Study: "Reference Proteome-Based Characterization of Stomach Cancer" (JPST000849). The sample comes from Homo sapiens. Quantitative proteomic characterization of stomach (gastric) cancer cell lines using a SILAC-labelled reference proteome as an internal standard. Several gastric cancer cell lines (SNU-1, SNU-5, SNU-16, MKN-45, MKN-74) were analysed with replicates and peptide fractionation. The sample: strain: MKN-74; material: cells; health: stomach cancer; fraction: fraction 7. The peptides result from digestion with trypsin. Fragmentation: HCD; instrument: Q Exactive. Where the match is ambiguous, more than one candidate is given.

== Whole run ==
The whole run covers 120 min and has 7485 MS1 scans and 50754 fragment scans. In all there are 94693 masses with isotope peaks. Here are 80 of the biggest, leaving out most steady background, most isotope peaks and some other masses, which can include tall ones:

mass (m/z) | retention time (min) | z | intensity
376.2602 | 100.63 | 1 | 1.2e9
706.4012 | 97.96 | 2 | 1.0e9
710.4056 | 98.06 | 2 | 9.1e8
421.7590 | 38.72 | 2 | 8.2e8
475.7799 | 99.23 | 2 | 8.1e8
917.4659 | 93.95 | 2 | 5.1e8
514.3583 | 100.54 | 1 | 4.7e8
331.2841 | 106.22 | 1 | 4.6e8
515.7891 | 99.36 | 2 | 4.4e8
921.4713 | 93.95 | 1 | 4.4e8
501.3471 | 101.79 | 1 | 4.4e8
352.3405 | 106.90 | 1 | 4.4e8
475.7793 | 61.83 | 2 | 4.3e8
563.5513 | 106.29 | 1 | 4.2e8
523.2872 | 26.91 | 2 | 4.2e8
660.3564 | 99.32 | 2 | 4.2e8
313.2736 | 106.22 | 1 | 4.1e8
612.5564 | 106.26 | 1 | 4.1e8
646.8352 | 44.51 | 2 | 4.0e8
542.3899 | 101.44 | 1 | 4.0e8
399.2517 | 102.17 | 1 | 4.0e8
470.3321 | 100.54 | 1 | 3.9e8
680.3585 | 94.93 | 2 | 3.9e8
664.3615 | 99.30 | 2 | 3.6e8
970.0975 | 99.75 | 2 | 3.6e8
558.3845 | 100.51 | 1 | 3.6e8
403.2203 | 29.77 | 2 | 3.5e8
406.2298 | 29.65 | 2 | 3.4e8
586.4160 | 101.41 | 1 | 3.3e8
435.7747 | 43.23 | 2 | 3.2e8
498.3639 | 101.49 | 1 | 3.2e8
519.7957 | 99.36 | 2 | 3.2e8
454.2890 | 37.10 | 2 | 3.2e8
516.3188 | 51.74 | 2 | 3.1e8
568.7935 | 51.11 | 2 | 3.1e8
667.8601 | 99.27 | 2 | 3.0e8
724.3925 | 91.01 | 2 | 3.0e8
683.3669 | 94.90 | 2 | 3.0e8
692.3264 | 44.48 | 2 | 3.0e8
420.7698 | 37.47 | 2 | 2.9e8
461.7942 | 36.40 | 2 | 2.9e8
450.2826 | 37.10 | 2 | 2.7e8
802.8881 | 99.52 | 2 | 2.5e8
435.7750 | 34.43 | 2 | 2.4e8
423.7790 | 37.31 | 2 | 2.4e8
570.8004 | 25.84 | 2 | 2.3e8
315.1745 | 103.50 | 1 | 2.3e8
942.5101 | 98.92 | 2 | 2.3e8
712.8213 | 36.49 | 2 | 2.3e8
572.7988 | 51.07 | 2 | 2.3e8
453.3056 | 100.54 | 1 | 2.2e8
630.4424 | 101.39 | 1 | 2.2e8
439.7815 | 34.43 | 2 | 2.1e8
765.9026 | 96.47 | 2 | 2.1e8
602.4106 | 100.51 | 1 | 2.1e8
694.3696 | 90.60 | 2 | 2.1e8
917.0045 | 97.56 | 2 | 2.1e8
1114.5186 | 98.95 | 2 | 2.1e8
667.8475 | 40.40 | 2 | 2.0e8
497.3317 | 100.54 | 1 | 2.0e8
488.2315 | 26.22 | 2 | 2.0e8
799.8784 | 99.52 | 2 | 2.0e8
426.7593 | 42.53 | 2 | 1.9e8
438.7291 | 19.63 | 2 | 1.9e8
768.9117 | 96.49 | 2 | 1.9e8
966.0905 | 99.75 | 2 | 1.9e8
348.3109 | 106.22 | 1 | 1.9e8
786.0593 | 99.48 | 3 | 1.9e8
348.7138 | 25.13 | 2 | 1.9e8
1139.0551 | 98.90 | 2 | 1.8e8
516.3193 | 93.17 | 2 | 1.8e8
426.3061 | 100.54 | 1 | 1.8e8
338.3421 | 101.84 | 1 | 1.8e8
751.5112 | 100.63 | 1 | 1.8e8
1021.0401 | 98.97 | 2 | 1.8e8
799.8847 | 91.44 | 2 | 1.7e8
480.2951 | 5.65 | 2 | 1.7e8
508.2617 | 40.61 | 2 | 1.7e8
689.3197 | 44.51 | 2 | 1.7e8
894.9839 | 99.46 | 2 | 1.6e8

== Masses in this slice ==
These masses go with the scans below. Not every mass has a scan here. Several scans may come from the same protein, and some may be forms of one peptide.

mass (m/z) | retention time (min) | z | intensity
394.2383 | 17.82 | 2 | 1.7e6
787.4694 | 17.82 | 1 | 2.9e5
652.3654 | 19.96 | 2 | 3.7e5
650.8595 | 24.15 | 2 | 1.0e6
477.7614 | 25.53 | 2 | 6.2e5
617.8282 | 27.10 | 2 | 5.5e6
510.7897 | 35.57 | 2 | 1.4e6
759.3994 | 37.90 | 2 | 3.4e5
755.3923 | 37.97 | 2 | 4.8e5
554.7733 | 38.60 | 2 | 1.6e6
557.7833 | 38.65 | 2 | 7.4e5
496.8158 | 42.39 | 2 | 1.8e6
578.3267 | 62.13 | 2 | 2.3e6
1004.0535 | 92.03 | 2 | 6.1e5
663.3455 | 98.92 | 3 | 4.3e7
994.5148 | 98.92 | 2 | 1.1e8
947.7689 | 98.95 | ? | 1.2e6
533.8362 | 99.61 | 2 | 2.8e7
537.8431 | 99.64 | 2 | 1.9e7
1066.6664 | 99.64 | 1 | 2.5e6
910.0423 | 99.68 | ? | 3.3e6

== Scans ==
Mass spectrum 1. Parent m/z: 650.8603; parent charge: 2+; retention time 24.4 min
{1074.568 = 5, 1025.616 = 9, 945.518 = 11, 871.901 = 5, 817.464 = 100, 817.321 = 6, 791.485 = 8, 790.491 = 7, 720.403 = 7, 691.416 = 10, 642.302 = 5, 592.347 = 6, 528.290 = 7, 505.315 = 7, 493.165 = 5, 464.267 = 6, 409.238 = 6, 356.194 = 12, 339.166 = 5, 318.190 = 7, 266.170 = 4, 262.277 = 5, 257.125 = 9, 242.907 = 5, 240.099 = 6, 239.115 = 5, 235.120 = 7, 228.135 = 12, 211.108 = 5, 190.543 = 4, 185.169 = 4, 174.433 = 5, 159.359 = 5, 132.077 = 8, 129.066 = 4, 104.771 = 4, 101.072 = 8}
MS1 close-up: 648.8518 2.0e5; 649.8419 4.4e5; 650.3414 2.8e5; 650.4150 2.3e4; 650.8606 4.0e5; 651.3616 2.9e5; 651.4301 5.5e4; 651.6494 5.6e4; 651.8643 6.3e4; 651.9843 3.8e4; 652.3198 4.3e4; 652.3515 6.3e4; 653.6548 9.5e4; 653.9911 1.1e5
Identified fragments:
505.315	y5
720.403	y7
817.464	y8
409.238	y8^2
945.518	y9
228.135	b2
356.194	b3
318.190	y3-NH3
464.267	y9-H2O^2
528.290	y10-H2O^2
211.108	b2-NH3
339.166	b3-NH3
257.125	QQ internal
101.072	immonium Q
Candidate: LNQQPSQGLGPR[Label:13C(6)]
How sure: 70%

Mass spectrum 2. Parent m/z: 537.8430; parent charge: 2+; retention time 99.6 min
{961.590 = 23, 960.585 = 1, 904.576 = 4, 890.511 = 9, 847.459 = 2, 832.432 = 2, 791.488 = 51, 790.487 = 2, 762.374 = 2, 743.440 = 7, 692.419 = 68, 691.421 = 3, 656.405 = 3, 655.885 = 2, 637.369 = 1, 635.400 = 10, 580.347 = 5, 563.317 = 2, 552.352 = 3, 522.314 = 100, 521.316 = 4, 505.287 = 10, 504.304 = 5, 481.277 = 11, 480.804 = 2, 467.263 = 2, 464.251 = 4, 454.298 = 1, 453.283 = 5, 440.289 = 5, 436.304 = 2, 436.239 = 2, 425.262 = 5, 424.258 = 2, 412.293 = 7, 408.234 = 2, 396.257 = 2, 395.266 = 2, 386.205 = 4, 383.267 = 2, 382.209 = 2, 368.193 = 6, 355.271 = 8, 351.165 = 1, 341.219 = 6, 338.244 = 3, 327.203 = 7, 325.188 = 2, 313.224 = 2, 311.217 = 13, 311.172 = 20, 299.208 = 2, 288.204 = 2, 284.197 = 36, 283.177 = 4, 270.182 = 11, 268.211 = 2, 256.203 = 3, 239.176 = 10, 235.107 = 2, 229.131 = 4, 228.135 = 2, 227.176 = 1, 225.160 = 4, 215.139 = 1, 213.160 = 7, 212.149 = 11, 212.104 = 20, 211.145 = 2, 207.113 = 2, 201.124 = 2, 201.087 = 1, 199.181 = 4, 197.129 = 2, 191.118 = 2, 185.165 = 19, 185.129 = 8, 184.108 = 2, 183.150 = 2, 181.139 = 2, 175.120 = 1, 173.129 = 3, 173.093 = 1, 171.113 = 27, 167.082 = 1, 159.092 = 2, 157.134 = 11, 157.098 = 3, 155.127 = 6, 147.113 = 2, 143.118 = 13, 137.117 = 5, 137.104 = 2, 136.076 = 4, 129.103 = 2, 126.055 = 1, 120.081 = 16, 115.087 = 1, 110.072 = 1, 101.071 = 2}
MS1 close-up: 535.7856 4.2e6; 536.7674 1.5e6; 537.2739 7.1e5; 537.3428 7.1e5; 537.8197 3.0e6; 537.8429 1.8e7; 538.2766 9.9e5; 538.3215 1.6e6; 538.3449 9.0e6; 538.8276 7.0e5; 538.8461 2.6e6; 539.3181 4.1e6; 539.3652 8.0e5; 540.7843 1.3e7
Identified fragments:
155.127	y1
212.149	y2
311.217	y3
425.262	y4
522.314	y5
635.400	y6
692.419	y7
791.488	y8
904.576	y9
961.590	y10
171.113	b2
284.197	b3
383.267	b4
440.289	b5
137.117	y1-H2O
408.234	y4-NH3
505.287	y5-NH3
143.118	a2
256.203	a3
355.271	a4
412.293	a5
129.103	VG-CO internal
157.098	VG internal
183.150	LP-CO internal
184.108	PN-CO internal
185.165	IV-CO internal
211.145	LP internal
212.104	PN internal
213.160	IV internal
270.182	GIV internal
311.172	PNV internal
325.188	LPN internal
327.203	GIVG internal
368.193	PNVG internal
382.209	GLPN internal
424.258	LPNV internal
Candidate: IGIVGLPNVGK[Label:13C(6)15N(2)]
How sure: 99%

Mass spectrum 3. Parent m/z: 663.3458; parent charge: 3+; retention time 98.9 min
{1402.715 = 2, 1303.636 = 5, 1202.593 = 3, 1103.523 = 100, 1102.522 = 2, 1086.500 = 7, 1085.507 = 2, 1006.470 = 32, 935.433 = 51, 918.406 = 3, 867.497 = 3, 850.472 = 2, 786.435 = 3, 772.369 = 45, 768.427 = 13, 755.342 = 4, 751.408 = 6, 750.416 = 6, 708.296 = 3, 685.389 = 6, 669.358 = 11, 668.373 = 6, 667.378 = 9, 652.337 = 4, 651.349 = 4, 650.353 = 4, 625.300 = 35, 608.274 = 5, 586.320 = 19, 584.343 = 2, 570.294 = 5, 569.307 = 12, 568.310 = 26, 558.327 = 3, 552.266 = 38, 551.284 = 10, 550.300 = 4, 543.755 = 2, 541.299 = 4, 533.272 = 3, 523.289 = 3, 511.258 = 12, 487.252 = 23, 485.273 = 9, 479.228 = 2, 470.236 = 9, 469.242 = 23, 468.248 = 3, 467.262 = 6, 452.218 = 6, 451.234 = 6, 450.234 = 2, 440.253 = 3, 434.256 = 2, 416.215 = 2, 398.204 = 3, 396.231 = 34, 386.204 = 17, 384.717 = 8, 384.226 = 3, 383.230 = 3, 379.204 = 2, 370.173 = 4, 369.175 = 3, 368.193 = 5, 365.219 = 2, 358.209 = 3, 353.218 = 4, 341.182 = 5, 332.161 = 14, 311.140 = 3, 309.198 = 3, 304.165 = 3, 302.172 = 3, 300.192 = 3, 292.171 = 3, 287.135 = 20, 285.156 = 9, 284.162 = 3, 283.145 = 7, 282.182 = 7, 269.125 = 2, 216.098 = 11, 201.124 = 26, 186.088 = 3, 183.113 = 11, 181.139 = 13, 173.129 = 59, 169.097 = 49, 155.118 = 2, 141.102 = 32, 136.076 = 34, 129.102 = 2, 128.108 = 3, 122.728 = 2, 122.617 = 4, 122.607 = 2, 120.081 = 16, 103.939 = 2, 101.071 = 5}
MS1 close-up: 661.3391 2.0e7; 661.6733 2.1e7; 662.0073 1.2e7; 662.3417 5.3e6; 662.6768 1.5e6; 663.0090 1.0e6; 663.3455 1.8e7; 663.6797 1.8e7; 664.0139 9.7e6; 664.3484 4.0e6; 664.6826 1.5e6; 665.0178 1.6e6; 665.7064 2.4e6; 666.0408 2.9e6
Identified fragments:
181.139	y1
309.198	y2
396.231	y3
511.258	y4
625.300	y5
772.369	y6
935.433	y7
1006.470	y8
1103.523	y9
552.266	y9^2
1202.593	y10
1303.636	y11
1402.715	y12
201.124	b2
302.172	b3
416.215	b4
487.252	b5
586.320	b6
685.389	b7
786.435	b8
292.171	y2-NH3
379.204	y3-NH3
608.274	y5-NH3
755.342	y6-NH3
918.406	y7-NH3
1085.507	y9-H2O
1086.500	y9-NH3
543.755	y9-NH3^2
183.113	b2-H2O
284.162	b3-H2O
398.204	b4-H2O
469.242	b5-H2O
568.310	b6-H2O
667.378	b7-H2O
768.427	b8-H2O
867.497	b9-H2O
173.129	a2
558.327	a6
141.102	PA-CO internal
169.097	PA internal
186.088	NA internal
216.098	TN internal
269.125	TNA-H2O internal
282.182	VVT-H2O internal
283.145	YF-CO internal
285.156	NAV internal
287.135	TNA internal
300.192	VVT internal
311.140	YF internal
332.161	PAY internal
384.226	NAVV internal
386.204	VTNA internal
479.228	PAYF internal
708.296	PAYFND internal
101.071	immonium Q
120.081	immonium F
136.076	immonium Y
Candidate: TVTNAVVTVPAYFNDSQR[Label:13C(6)]
How sure: 99%

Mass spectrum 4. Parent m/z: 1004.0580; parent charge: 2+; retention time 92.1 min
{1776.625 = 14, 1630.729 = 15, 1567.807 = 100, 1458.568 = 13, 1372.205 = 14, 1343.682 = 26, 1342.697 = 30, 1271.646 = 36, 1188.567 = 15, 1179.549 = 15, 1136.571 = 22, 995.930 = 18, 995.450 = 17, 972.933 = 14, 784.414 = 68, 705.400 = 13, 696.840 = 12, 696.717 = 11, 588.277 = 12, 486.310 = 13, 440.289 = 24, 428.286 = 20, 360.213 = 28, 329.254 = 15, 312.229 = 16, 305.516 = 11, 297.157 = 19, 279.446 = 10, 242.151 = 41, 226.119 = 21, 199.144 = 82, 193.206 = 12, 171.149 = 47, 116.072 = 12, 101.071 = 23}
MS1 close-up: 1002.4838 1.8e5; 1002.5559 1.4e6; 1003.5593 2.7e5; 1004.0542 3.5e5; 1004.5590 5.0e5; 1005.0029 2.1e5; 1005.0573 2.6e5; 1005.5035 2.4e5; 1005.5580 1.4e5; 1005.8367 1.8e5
Identified fragments:
1342.697	y15
784.414	y17^2
199.144	b2
312.229	b3
440.289	b4
1567.807	b17
171.149	a2
226.119	QP internal
242.151	LQ internal
297.157	PQA internal
101.071	immonium Q
Candidate: VVLQPQAGSSQGASSGLSVVK[Label:13C(6)15N(2)]
How sure: 70%

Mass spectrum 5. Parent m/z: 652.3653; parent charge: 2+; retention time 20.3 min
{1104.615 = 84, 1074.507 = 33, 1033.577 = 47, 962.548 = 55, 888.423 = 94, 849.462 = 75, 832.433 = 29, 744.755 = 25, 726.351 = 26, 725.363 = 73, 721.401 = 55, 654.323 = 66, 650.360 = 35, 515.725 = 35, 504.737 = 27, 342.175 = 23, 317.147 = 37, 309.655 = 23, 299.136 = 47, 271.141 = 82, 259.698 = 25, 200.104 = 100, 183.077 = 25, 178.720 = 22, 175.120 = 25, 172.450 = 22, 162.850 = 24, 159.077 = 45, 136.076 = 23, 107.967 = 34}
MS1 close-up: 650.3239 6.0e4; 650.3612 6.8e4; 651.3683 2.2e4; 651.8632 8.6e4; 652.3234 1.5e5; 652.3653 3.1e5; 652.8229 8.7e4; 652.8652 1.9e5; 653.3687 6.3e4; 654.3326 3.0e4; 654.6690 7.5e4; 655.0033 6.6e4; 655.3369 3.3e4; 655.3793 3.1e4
Identified fragments:
650.360	y5
721.401	y6
849.462	y7
962.548	y8
1033.577	y9
1104.615	y10
200.104	b2
271.141	b3
342.175	b4
832.433	y7-NH3
183.077	b2-NH3
Candidate: AQAALQAQQVNR[Label:13C(6)]
How sure: 99%

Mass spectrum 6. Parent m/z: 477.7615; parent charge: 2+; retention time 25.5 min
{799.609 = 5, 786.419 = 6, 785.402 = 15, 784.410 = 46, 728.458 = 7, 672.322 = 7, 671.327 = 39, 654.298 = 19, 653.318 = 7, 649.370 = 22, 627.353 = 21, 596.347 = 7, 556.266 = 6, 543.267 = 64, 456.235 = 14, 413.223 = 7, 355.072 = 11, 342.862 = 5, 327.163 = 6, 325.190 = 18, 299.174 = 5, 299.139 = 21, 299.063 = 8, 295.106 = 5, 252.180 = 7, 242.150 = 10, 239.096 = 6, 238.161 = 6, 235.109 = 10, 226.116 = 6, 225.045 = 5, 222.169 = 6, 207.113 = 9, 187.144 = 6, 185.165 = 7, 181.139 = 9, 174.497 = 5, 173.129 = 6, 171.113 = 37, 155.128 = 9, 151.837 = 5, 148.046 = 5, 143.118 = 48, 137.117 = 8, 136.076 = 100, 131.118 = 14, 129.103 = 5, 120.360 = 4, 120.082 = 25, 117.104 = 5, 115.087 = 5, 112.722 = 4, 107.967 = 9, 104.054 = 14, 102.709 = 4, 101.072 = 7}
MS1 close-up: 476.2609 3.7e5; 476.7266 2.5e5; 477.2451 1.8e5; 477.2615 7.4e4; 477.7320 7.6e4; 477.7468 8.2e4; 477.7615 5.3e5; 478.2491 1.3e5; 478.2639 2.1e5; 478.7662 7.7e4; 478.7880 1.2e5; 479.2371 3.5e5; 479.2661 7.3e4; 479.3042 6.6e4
Identified fragments:
181.139	y1
238.161	y2
325.190	y3
456.235	y4
543.267	y5
671.327	y6
784.410	y7
171.113	b2
653.318	y6-H2O
654.298	y6-NH3
327.163	y6-H2O^2
143.118	a2
242.150	LQ internal
101.072	immonium Q
104.054	immonium M
Candidate: AVLQSMSGR[Label:13C(6)]
How sure: 99%

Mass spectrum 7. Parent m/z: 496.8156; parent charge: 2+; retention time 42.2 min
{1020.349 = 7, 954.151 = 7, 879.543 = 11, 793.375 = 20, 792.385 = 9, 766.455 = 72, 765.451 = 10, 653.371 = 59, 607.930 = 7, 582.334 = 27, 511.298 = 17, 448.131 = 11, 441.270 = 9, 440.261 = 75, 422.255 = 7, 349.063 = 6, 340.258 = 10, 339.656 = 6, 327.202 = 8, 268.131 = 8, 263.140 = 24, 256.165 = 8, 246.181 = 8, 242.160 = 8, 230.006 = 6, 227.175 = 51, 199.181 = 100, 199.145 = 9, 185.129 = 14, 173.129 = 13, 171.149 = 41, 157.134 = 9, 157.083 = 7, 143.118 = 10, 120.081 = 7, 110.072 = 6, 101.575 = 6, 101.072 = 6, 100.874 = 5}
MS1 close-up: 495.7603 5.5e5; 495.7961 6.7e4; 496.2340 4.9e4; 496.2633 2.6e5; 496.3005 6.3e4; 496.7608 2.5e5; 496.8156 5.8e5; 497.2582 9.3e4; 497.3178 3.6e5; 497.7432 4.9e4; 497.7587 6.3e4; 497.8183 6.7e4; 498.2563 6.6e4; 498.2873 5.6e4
Identified fragments:
242.160	y2
440.261	y4
511.298	y5
582.334	y6
653.371	y7
766.455	y8
879.543	y9
227.175	b2
340.258	b3
422.255	y4-H2O
199.181	a2
157.134	LA-CO internal
185.129	LA internal
256.165	LAA internal
327.202	LAAA internal
Candidate: ILLAAAPTSK[Label:13C(6)15N(2)]
How sure: 99%

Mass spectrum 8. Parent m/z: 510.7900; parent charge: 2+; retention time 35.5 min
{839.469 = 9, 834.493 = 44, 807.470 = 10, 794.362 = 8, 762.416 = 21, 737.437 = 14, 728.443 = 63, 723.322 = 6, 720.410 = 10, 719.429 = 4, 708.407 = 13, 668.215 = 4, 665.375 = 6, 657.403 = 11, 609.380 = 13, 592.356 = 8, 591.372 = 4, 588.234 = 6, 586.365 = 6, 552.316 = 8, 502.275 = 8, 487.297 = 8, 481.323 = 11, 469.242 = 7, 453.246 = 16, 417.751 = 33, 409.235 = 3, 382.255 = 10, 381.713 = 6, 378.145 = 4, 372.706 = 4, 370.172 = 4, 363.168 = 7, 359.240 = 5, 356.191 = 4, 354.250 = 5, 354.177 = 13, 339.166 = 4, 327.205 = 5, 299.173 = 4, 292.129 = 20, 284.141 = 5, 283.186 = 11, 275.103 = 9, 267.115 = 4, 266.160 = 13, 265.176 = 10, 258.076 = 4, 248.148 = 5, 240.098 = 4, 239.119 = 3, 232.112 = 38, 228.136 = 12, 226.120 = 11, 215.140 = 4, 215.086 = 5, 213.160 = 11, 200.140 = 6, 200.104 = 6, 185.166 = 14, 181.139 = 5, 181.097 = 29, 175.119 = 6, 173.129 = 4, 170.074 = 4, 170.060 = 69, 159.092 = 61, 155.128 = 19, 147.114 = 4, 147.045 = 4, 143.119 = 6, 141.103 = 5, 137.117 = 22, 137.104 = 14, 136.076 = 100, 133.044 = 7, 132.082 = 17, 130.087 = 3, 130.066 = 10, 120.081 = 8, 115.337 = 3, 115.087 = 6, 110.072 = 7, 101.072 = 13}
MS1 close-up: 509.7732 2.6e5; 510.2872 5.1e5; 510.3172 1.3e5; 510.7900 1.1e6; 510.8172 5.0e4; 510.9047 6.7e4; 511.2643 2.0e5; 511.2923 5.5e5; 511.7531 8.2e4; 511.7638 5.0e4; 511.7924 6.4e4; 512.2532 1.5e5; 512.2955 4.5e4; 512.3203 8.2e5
Identified fragments:
155.128	y1
283.186	y2
382.255	y3
481.323	y4
609.380	y5
737.437	y6
834.493	y7
417.751	y7^2
284.141	b2
137.117	y1-H2O
265.176	y2-H2O
266.160	y2-NH3
592.356	y5-NH3
720.410	y6-NH3
409.235	y7-NH3^2
502.275	precursor-NH3^2
327.205	QVV internal
354.177	PQQ internal
356.191	QQV internal
453.246	PQQV internal
552.316	PQQVV internal
101.072	immonium Q
159.092	immonium W
Candidate: WPQQVVQK[Label:13C(6)15N(2)]
How sure: 99%

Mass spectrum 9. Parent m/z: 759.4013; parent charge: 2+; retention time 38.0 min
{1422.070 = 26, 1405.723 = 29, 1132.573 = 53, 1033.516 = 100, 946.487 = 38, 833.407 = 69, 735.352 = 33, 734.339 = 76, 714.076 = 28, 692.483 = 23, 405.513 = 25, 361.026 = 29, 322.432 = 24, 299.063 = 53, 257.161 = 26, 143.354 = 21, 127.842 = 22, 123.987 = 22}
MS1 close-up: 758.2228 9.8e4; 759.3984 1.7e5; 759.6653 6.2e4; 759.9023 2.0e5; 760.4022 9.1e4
Identified fragments:
734.339	y8
833.407	y9
946.487	y10
1033.516	y11
1132.573	y12
Candidate: LGSQVSLVSGSSSSSK[Label:13C(6)15N(2)]
How sure: 90%

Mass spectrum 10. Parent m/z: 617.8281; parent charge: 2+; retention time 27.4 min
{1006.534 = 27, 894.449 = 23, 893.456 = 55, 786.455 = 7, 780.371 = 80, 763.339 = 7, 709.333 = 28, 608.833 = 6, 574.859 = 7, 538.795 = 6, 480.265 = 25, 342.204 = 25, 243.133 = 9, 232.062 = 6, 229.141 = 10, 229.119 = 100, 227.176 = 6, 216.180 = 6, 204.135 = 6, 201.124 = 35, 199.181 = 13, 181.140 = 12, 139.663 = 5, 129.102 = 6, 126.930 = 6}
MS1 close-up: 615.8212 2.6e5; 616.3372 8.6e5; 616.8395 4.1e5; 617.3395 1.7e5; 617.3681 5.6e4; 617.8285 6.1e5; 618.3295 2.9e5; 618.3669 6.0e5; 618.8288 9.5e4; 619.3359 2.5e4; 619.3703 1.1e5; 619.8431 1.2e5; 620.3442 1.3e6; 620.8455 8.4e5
Identified fragments:
181.140	y1
480.265	y4
709.333	y6
780.371	y7
893.456	y8
1006.534	y9
229.119	b2
342.204	b3
763.339	y7-NH3
201.124	a2
199.181	II-CO internal
227.176	II internal
243.133	EI internal
Candidate: VEIIANDQGNR[Label:13C(6)]
How sure: 70%
Alternative assignments: VEILANDQGNR[Label:13C(6)], probability 25%

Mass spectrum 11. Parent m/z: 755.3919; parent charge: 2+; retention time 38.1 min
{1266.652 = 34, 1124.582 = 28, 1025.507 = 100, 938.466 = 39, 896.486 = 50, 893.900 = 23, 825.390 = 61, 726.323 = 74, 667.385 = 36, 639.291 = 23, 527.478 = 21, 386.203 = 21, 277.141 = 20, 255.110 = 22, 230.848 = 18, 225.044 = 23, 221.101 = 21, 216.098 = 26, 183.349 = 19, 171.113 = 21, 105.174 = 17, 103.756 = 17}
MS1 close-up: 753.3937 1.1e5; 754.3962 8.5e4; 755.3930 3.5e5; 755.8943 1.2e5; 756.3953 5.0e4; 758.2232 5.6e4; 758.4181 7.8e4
Against scan 9, this peptide measures about 8.02 Da lighter. Shifted by that mass: scan 9's y8 to 726.323, y9 to 825.390, y10 to 938.466, y11 to 1025.507.
Identified fragments:
639.291	y7
726.323	y8
825.390	y9
938.466	y10
1025.507	y11
1124.582	y12
171.113	b2
386.203	b4
667.385	b7-H2O
216.098	SQ internal
Candidate: LGSQVSLVSGSSSSSK
How sure: 90%

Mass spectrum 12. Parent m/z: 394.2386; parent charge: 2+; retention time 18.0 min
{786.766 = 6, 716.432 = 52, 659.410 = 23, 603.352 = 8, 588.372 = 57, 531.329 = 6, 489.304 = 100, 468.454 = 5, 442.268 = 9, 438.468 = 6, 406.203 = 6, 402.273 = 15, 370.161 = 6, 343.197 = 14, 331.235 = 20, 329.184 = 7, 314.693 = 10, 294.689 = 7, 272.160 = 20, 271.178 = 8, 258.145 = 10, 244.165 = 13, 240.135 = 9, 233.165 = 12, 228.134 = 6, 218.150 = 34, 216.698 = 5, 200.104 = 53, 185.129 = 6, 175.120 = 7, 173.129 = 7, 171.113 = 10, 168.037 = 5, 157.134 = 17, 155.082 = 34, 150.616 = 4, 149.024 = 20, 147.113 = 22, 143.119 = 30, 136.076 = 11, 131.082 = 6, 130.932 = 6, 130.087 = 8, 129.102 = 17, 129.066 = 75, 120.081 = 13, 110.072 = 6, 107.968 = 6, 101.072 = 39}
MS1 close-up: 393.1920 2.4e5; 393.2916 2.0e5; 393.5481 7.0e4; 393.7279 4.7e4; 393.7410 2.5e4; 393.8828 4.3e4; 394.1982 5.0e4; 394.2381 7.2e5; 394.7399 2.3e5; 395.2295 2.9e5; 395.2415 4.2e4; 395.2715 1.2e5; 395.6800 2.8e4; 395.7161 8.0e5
Identified fragments:
147.113	y1
218.150	y2
331.235	y3
402.273	y4
489.304	y5
588.372	y6
294.689	y6^2
659.410	y7
716.432	y8
129.066	b2
200.104	b3
129.102	y1-H2O
130.087	y1-NH3
101.072	a2
143.119	AV-CO internal
157.134	AL-CO internal
171.113	AV internal
185.129	AL internal
228.134	GAV internal
240.135	AVS-H2O internal
258.145	AVS internal
272.160	SAL internal
329.184	AVSA internal
343.197	SALA internal
Candidate: AGAVSALAK
How sure: 99%

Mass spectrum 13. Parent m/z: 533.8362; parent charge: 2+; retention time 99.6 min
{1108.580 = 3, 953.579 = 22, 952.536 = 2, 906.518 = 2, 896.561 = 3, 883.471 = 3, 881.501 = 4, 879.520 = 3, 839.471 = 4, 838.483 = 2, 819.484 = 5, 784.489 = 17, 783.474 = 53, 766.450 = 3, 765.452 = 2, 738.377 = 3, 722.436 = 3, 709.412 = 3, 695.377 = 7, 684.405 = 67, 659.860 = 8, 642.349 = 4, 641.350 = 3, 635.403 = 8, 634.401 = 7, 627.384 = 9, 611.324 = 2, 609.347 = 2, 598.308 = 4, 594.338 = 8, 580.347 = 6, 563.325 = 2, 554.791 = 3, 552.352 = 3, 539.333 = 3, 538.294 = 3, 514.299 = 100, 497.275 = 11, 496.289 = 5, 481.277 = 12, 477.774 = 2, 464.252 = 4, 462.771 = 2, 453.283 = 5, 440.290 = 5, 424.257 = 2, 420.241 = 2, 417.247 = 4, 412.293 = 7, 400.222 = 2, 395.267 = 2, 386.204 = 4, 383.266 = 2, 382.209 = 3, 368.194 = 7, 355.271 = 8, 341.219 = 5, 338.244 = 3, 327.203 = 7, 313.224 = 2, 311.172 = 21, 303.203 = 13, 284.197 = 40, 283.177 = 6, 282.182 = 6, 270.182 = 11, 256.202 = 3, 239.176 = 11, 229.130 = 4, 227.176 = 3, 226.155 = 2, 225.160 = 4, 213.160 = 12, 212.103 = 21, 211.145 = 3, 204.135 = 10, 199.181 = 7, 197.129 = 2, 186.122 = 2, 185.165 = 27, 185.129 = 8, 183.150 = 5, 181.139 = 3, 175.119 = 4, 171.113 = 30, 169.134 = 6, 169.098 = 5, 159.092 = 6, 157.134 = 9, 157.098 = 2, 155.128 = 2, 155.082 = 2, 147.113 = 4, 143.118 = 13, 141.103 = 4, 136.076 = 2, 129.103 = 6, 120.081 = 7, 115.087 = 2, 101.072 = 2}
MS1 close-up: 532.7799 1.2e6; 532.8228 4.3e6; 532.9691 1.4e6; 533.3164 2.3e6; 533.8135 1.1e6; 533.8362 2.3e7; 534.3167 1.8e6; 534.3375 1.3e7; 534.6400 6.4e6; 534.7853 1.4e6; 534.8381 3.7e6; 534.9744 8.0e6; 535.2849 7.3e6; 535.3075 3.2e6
Compared with scan 2, the neutral mass is about 8.01 Da lighter. Shared peaks include scan 2's b2, b3, b4 and b5. Shifted by that mass: scan 2's y1 to 147.113, y2 to 204.135, y3 to 303.203, y4 to 417.247, y5 to 514.299.
Identified fragments:
147.113	y1
204.135	y2
303.203	y3
417.247	y4
514.299	y5
627.384	y6
684.405	y7
783.474	y8
896.561	y9
953.579	y10
171.113	b2
284.197	b3
383.266	b4
440.290	b5
129.103	y1-H2O
186.122	y2-H2O
400.222	y4-NH3
497.275	y5-NH3
766.450	y8-NH3
143.118	a2
256.202	a3
355.271	a4
412.293	a5
157.098	VG internal
183.150	LP-CO internal
185.165	IV-CO internal
211.145	LP internal
212.103	PN internal
213.160	IV internal
270.182	GIV internal
311.172	PNV internal
327.203	GIVG internal
368.194	PNVG internal
382.209	GLPN internal
424.257	LPNV internal
Candidate: IGIVGLPNVGK
How sure: 99%

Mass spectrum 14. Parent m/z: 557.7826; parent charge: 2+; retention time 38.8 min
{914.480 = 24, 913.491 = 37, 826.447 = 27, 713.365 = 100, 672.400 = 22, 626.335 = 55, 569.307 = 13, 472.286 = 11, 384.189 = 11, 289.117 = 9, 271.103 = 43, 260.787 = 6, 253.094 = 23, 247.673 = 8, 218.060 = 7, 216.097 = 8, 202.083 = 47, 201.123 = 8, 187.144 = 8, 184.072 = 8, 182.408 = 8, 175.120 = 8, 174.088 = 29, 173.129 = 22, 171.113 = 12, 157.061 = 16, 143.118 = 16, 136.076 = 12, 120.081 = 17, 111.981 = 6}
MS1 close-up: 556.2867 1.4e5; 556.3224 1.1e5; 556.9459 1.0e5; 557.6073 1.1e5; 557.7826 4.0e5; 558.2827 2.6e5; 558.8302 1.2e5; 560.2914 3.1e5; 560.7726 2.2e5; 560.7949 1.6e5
Identified fragments:
569.307	y5
626.335	y6
713.365	y7
826.447	y8
913.491	y9
202.083	b2
289.117	b3
184.072	b2-H2O
271.103	b3-H2O
384.189	b4-H2O
174.088	a2
173.129	SI-CO internal
201.123	SI internal
120.081	immonium F
Candidate: NSSISGPFGSR[Label:13C(6)]
How sure: 99%

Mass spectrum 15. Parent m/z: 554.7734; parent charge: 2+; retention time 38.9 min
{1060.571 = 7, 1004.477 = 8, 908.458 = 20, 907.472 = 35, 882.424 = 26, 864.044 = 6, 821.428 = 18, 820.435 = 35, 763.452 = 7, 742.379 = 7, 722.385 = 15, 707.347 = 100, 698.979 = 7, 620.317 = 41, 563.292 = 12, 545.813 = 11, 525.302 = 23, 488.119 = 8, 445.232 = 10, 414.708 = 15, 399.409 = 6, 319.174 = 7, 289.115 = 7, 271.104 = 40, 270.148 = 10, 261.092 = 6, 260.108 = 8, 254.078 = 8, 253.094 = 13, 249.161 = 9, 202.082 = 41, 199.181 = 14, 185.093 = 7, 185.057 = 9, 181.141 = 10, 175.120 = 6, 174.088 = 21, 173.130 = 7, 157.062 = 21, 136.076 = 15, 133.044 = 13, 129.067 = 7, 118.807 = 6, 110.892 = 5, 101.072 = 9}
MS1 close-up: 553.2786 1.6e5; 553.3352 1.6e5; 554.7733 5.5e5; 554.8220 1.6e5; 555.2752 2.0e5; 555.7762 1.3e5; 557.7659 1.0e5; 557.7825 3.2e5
Relative to scan 14, this peptide measures about 6.02 Da lighter. The peaks in common include that scan's b2 and b3. Moved by the same mass: that scan's y5 to 563.292, y6 to 620.317, y7 to 707.347, y8 to 820.435, y9 to 907.472.
Identified fragments:
175.120	y1
319.174	y3
563.292	y5
620.317	y6
707.347	y7
820.435	y8
907.472	y9
202.082	b2
289.115	b3
445.232	y9-H2O^2
185.057	b2-NH3
271.104	b3-H2O
174.088	a2
Candidate: NSSISGPFGSR
How sure: 99%

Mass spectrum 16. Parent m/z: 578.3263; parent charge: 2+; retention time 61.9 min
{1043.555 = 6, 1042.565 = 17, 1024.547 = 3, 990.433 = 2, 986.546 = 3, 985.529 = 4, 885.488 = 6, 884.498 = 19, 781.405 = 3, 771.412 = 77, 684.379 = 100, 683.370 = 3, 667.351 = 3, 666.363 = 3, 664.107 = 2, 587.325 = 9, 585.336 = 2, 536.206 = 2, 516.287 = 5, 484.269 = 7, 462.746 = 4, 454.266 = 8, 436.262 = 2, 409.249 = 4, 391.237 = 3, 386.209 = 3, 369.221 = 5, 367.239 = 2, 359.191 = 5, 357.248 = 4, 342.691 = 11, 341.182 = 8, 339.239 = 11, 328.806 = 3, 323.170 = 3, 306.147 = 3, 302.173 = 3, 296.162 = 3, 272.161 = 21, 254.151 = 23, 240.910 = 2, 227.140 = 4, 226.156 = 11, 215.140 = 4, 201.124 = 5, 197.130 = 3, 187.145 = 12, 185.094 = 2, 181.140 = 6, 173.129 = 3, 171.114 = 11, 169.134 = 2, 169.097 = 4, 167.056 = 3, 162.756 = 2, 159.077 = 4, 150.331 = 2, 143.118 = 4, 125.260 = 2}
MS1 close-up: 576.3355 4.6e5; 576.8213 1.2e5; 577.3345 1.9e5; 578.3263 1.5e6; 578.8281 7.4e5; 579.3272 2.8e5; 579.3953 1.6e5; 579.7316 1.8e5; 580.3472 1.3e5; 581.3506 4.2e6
Identified fragments:
181.140	y1
369.221	y3
516.287	y4
587.325	y5
684.379	y6
342.691	y6^2
771.412	y7
386.209	y7^2
884.498	y8
1042.565	y10
171.114	b2
272.161	b3
666.363	y6-H2O
667.351	y6-NH3
484.269	y9-H2O^2
1024.547	y10-H2O
254.151	b3-H2O
367.239	b4-H2O
454.266	b5-H2O
143.118	a2
159.077	GT internal
169.097	PA internal
173.129	LS-CO internal
185.094	SP internal
187.145	TL-CO internal
197.130	TL-H2O internal
201.124	LS internal
215.140	TL internal
302.173	TLS internal
306.147	AFS internal
359.191	GTLS internal
Candidate: LGTLSPAFSTR[Label:13C(6)]
How sure: 99%

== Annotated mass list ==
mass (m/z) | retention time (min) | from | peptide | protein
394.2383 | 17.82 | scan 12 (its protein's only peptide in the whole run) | AGAVSALAK | COPG1 (rests on one peptide)
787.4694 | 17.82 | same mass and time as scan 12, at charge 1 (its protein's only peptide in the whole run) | AGAVSALAK | COPG1 (rests on one peptide)
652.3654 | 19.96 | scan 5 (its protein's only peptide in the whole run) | AQAALQAQQVNR[Label:13C(6)] | TAF6 (rests on one peptide)
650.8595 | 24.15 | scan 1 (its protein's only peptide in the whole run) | LNQQPSQGLGPR[Label:13C(6)] (uncertain) | GNL1, if the peptide is right (rests on one peptide)
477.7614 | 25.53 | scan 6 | AVLQSMSGR[Label:13C(6)] | CHD8 (or a close relative)
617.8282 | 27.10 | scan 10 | VEIIANDQGNR[Label:13C(6)] (I or L uncertain) | HSPA8 (or a close relative)
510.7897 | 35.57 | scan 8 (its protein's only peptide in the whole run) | WPQQVVQK[Label:13C(6)15N(2)] | HMGA2 (rests on one peptide)
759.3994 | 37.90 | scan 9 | LGSQVSLVSGSSSSSK[Label:13C(6)15N(2)] | WWC1
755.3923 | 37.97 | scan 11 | LGSQVSLVSGSSSSSK | WWC1
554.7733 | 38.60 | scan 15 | NSSISGPFGSR | PWP1
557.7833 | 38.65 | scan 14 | NSSISGPFGSR[Label:13C(6)] | PWP1
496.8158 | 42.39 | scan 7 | ILLAAAPTSK[Label:13C(6)15N(2)] | STRIP1 (or a close relative)
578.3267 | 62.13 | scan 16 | LGTLSPAFSTR[Label:13C(6)] | SND1
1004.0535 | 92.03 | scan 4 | VVLQPQAGSSQGASSGLSVVK[Label:13C(6)15N(2)] (uncertain) | CHD8, if the peptide is right
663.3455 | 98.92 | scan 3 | TVTNAVVTVPAYFNDSQR[Label:13C(6)] | HSPA8
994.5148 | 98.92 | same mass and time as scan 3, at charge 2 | TVTNAVVTVPAYFNDSQR[Label:13C(6)] | HSPA8
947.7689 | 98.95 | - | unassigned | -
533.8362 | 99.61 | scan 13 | IGIVGLPNVGK | OLA1
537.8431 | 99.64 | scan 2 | IGIVGLPNVGK[Label:13C(6)15N(2)] | OLA1
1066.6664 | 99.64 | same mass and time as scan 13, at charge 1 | IGIVGLPNVGK | OLA1
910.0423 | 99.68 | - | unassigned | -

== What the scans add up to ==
- Scans 3 and 10: 2 peptides of Heat shock cognate 71 kDa protein (HSPA8, P11142). These scans cover residues 26-36 and 138-155 of its 646 residues. 1 of the peptides could also come from a close relative.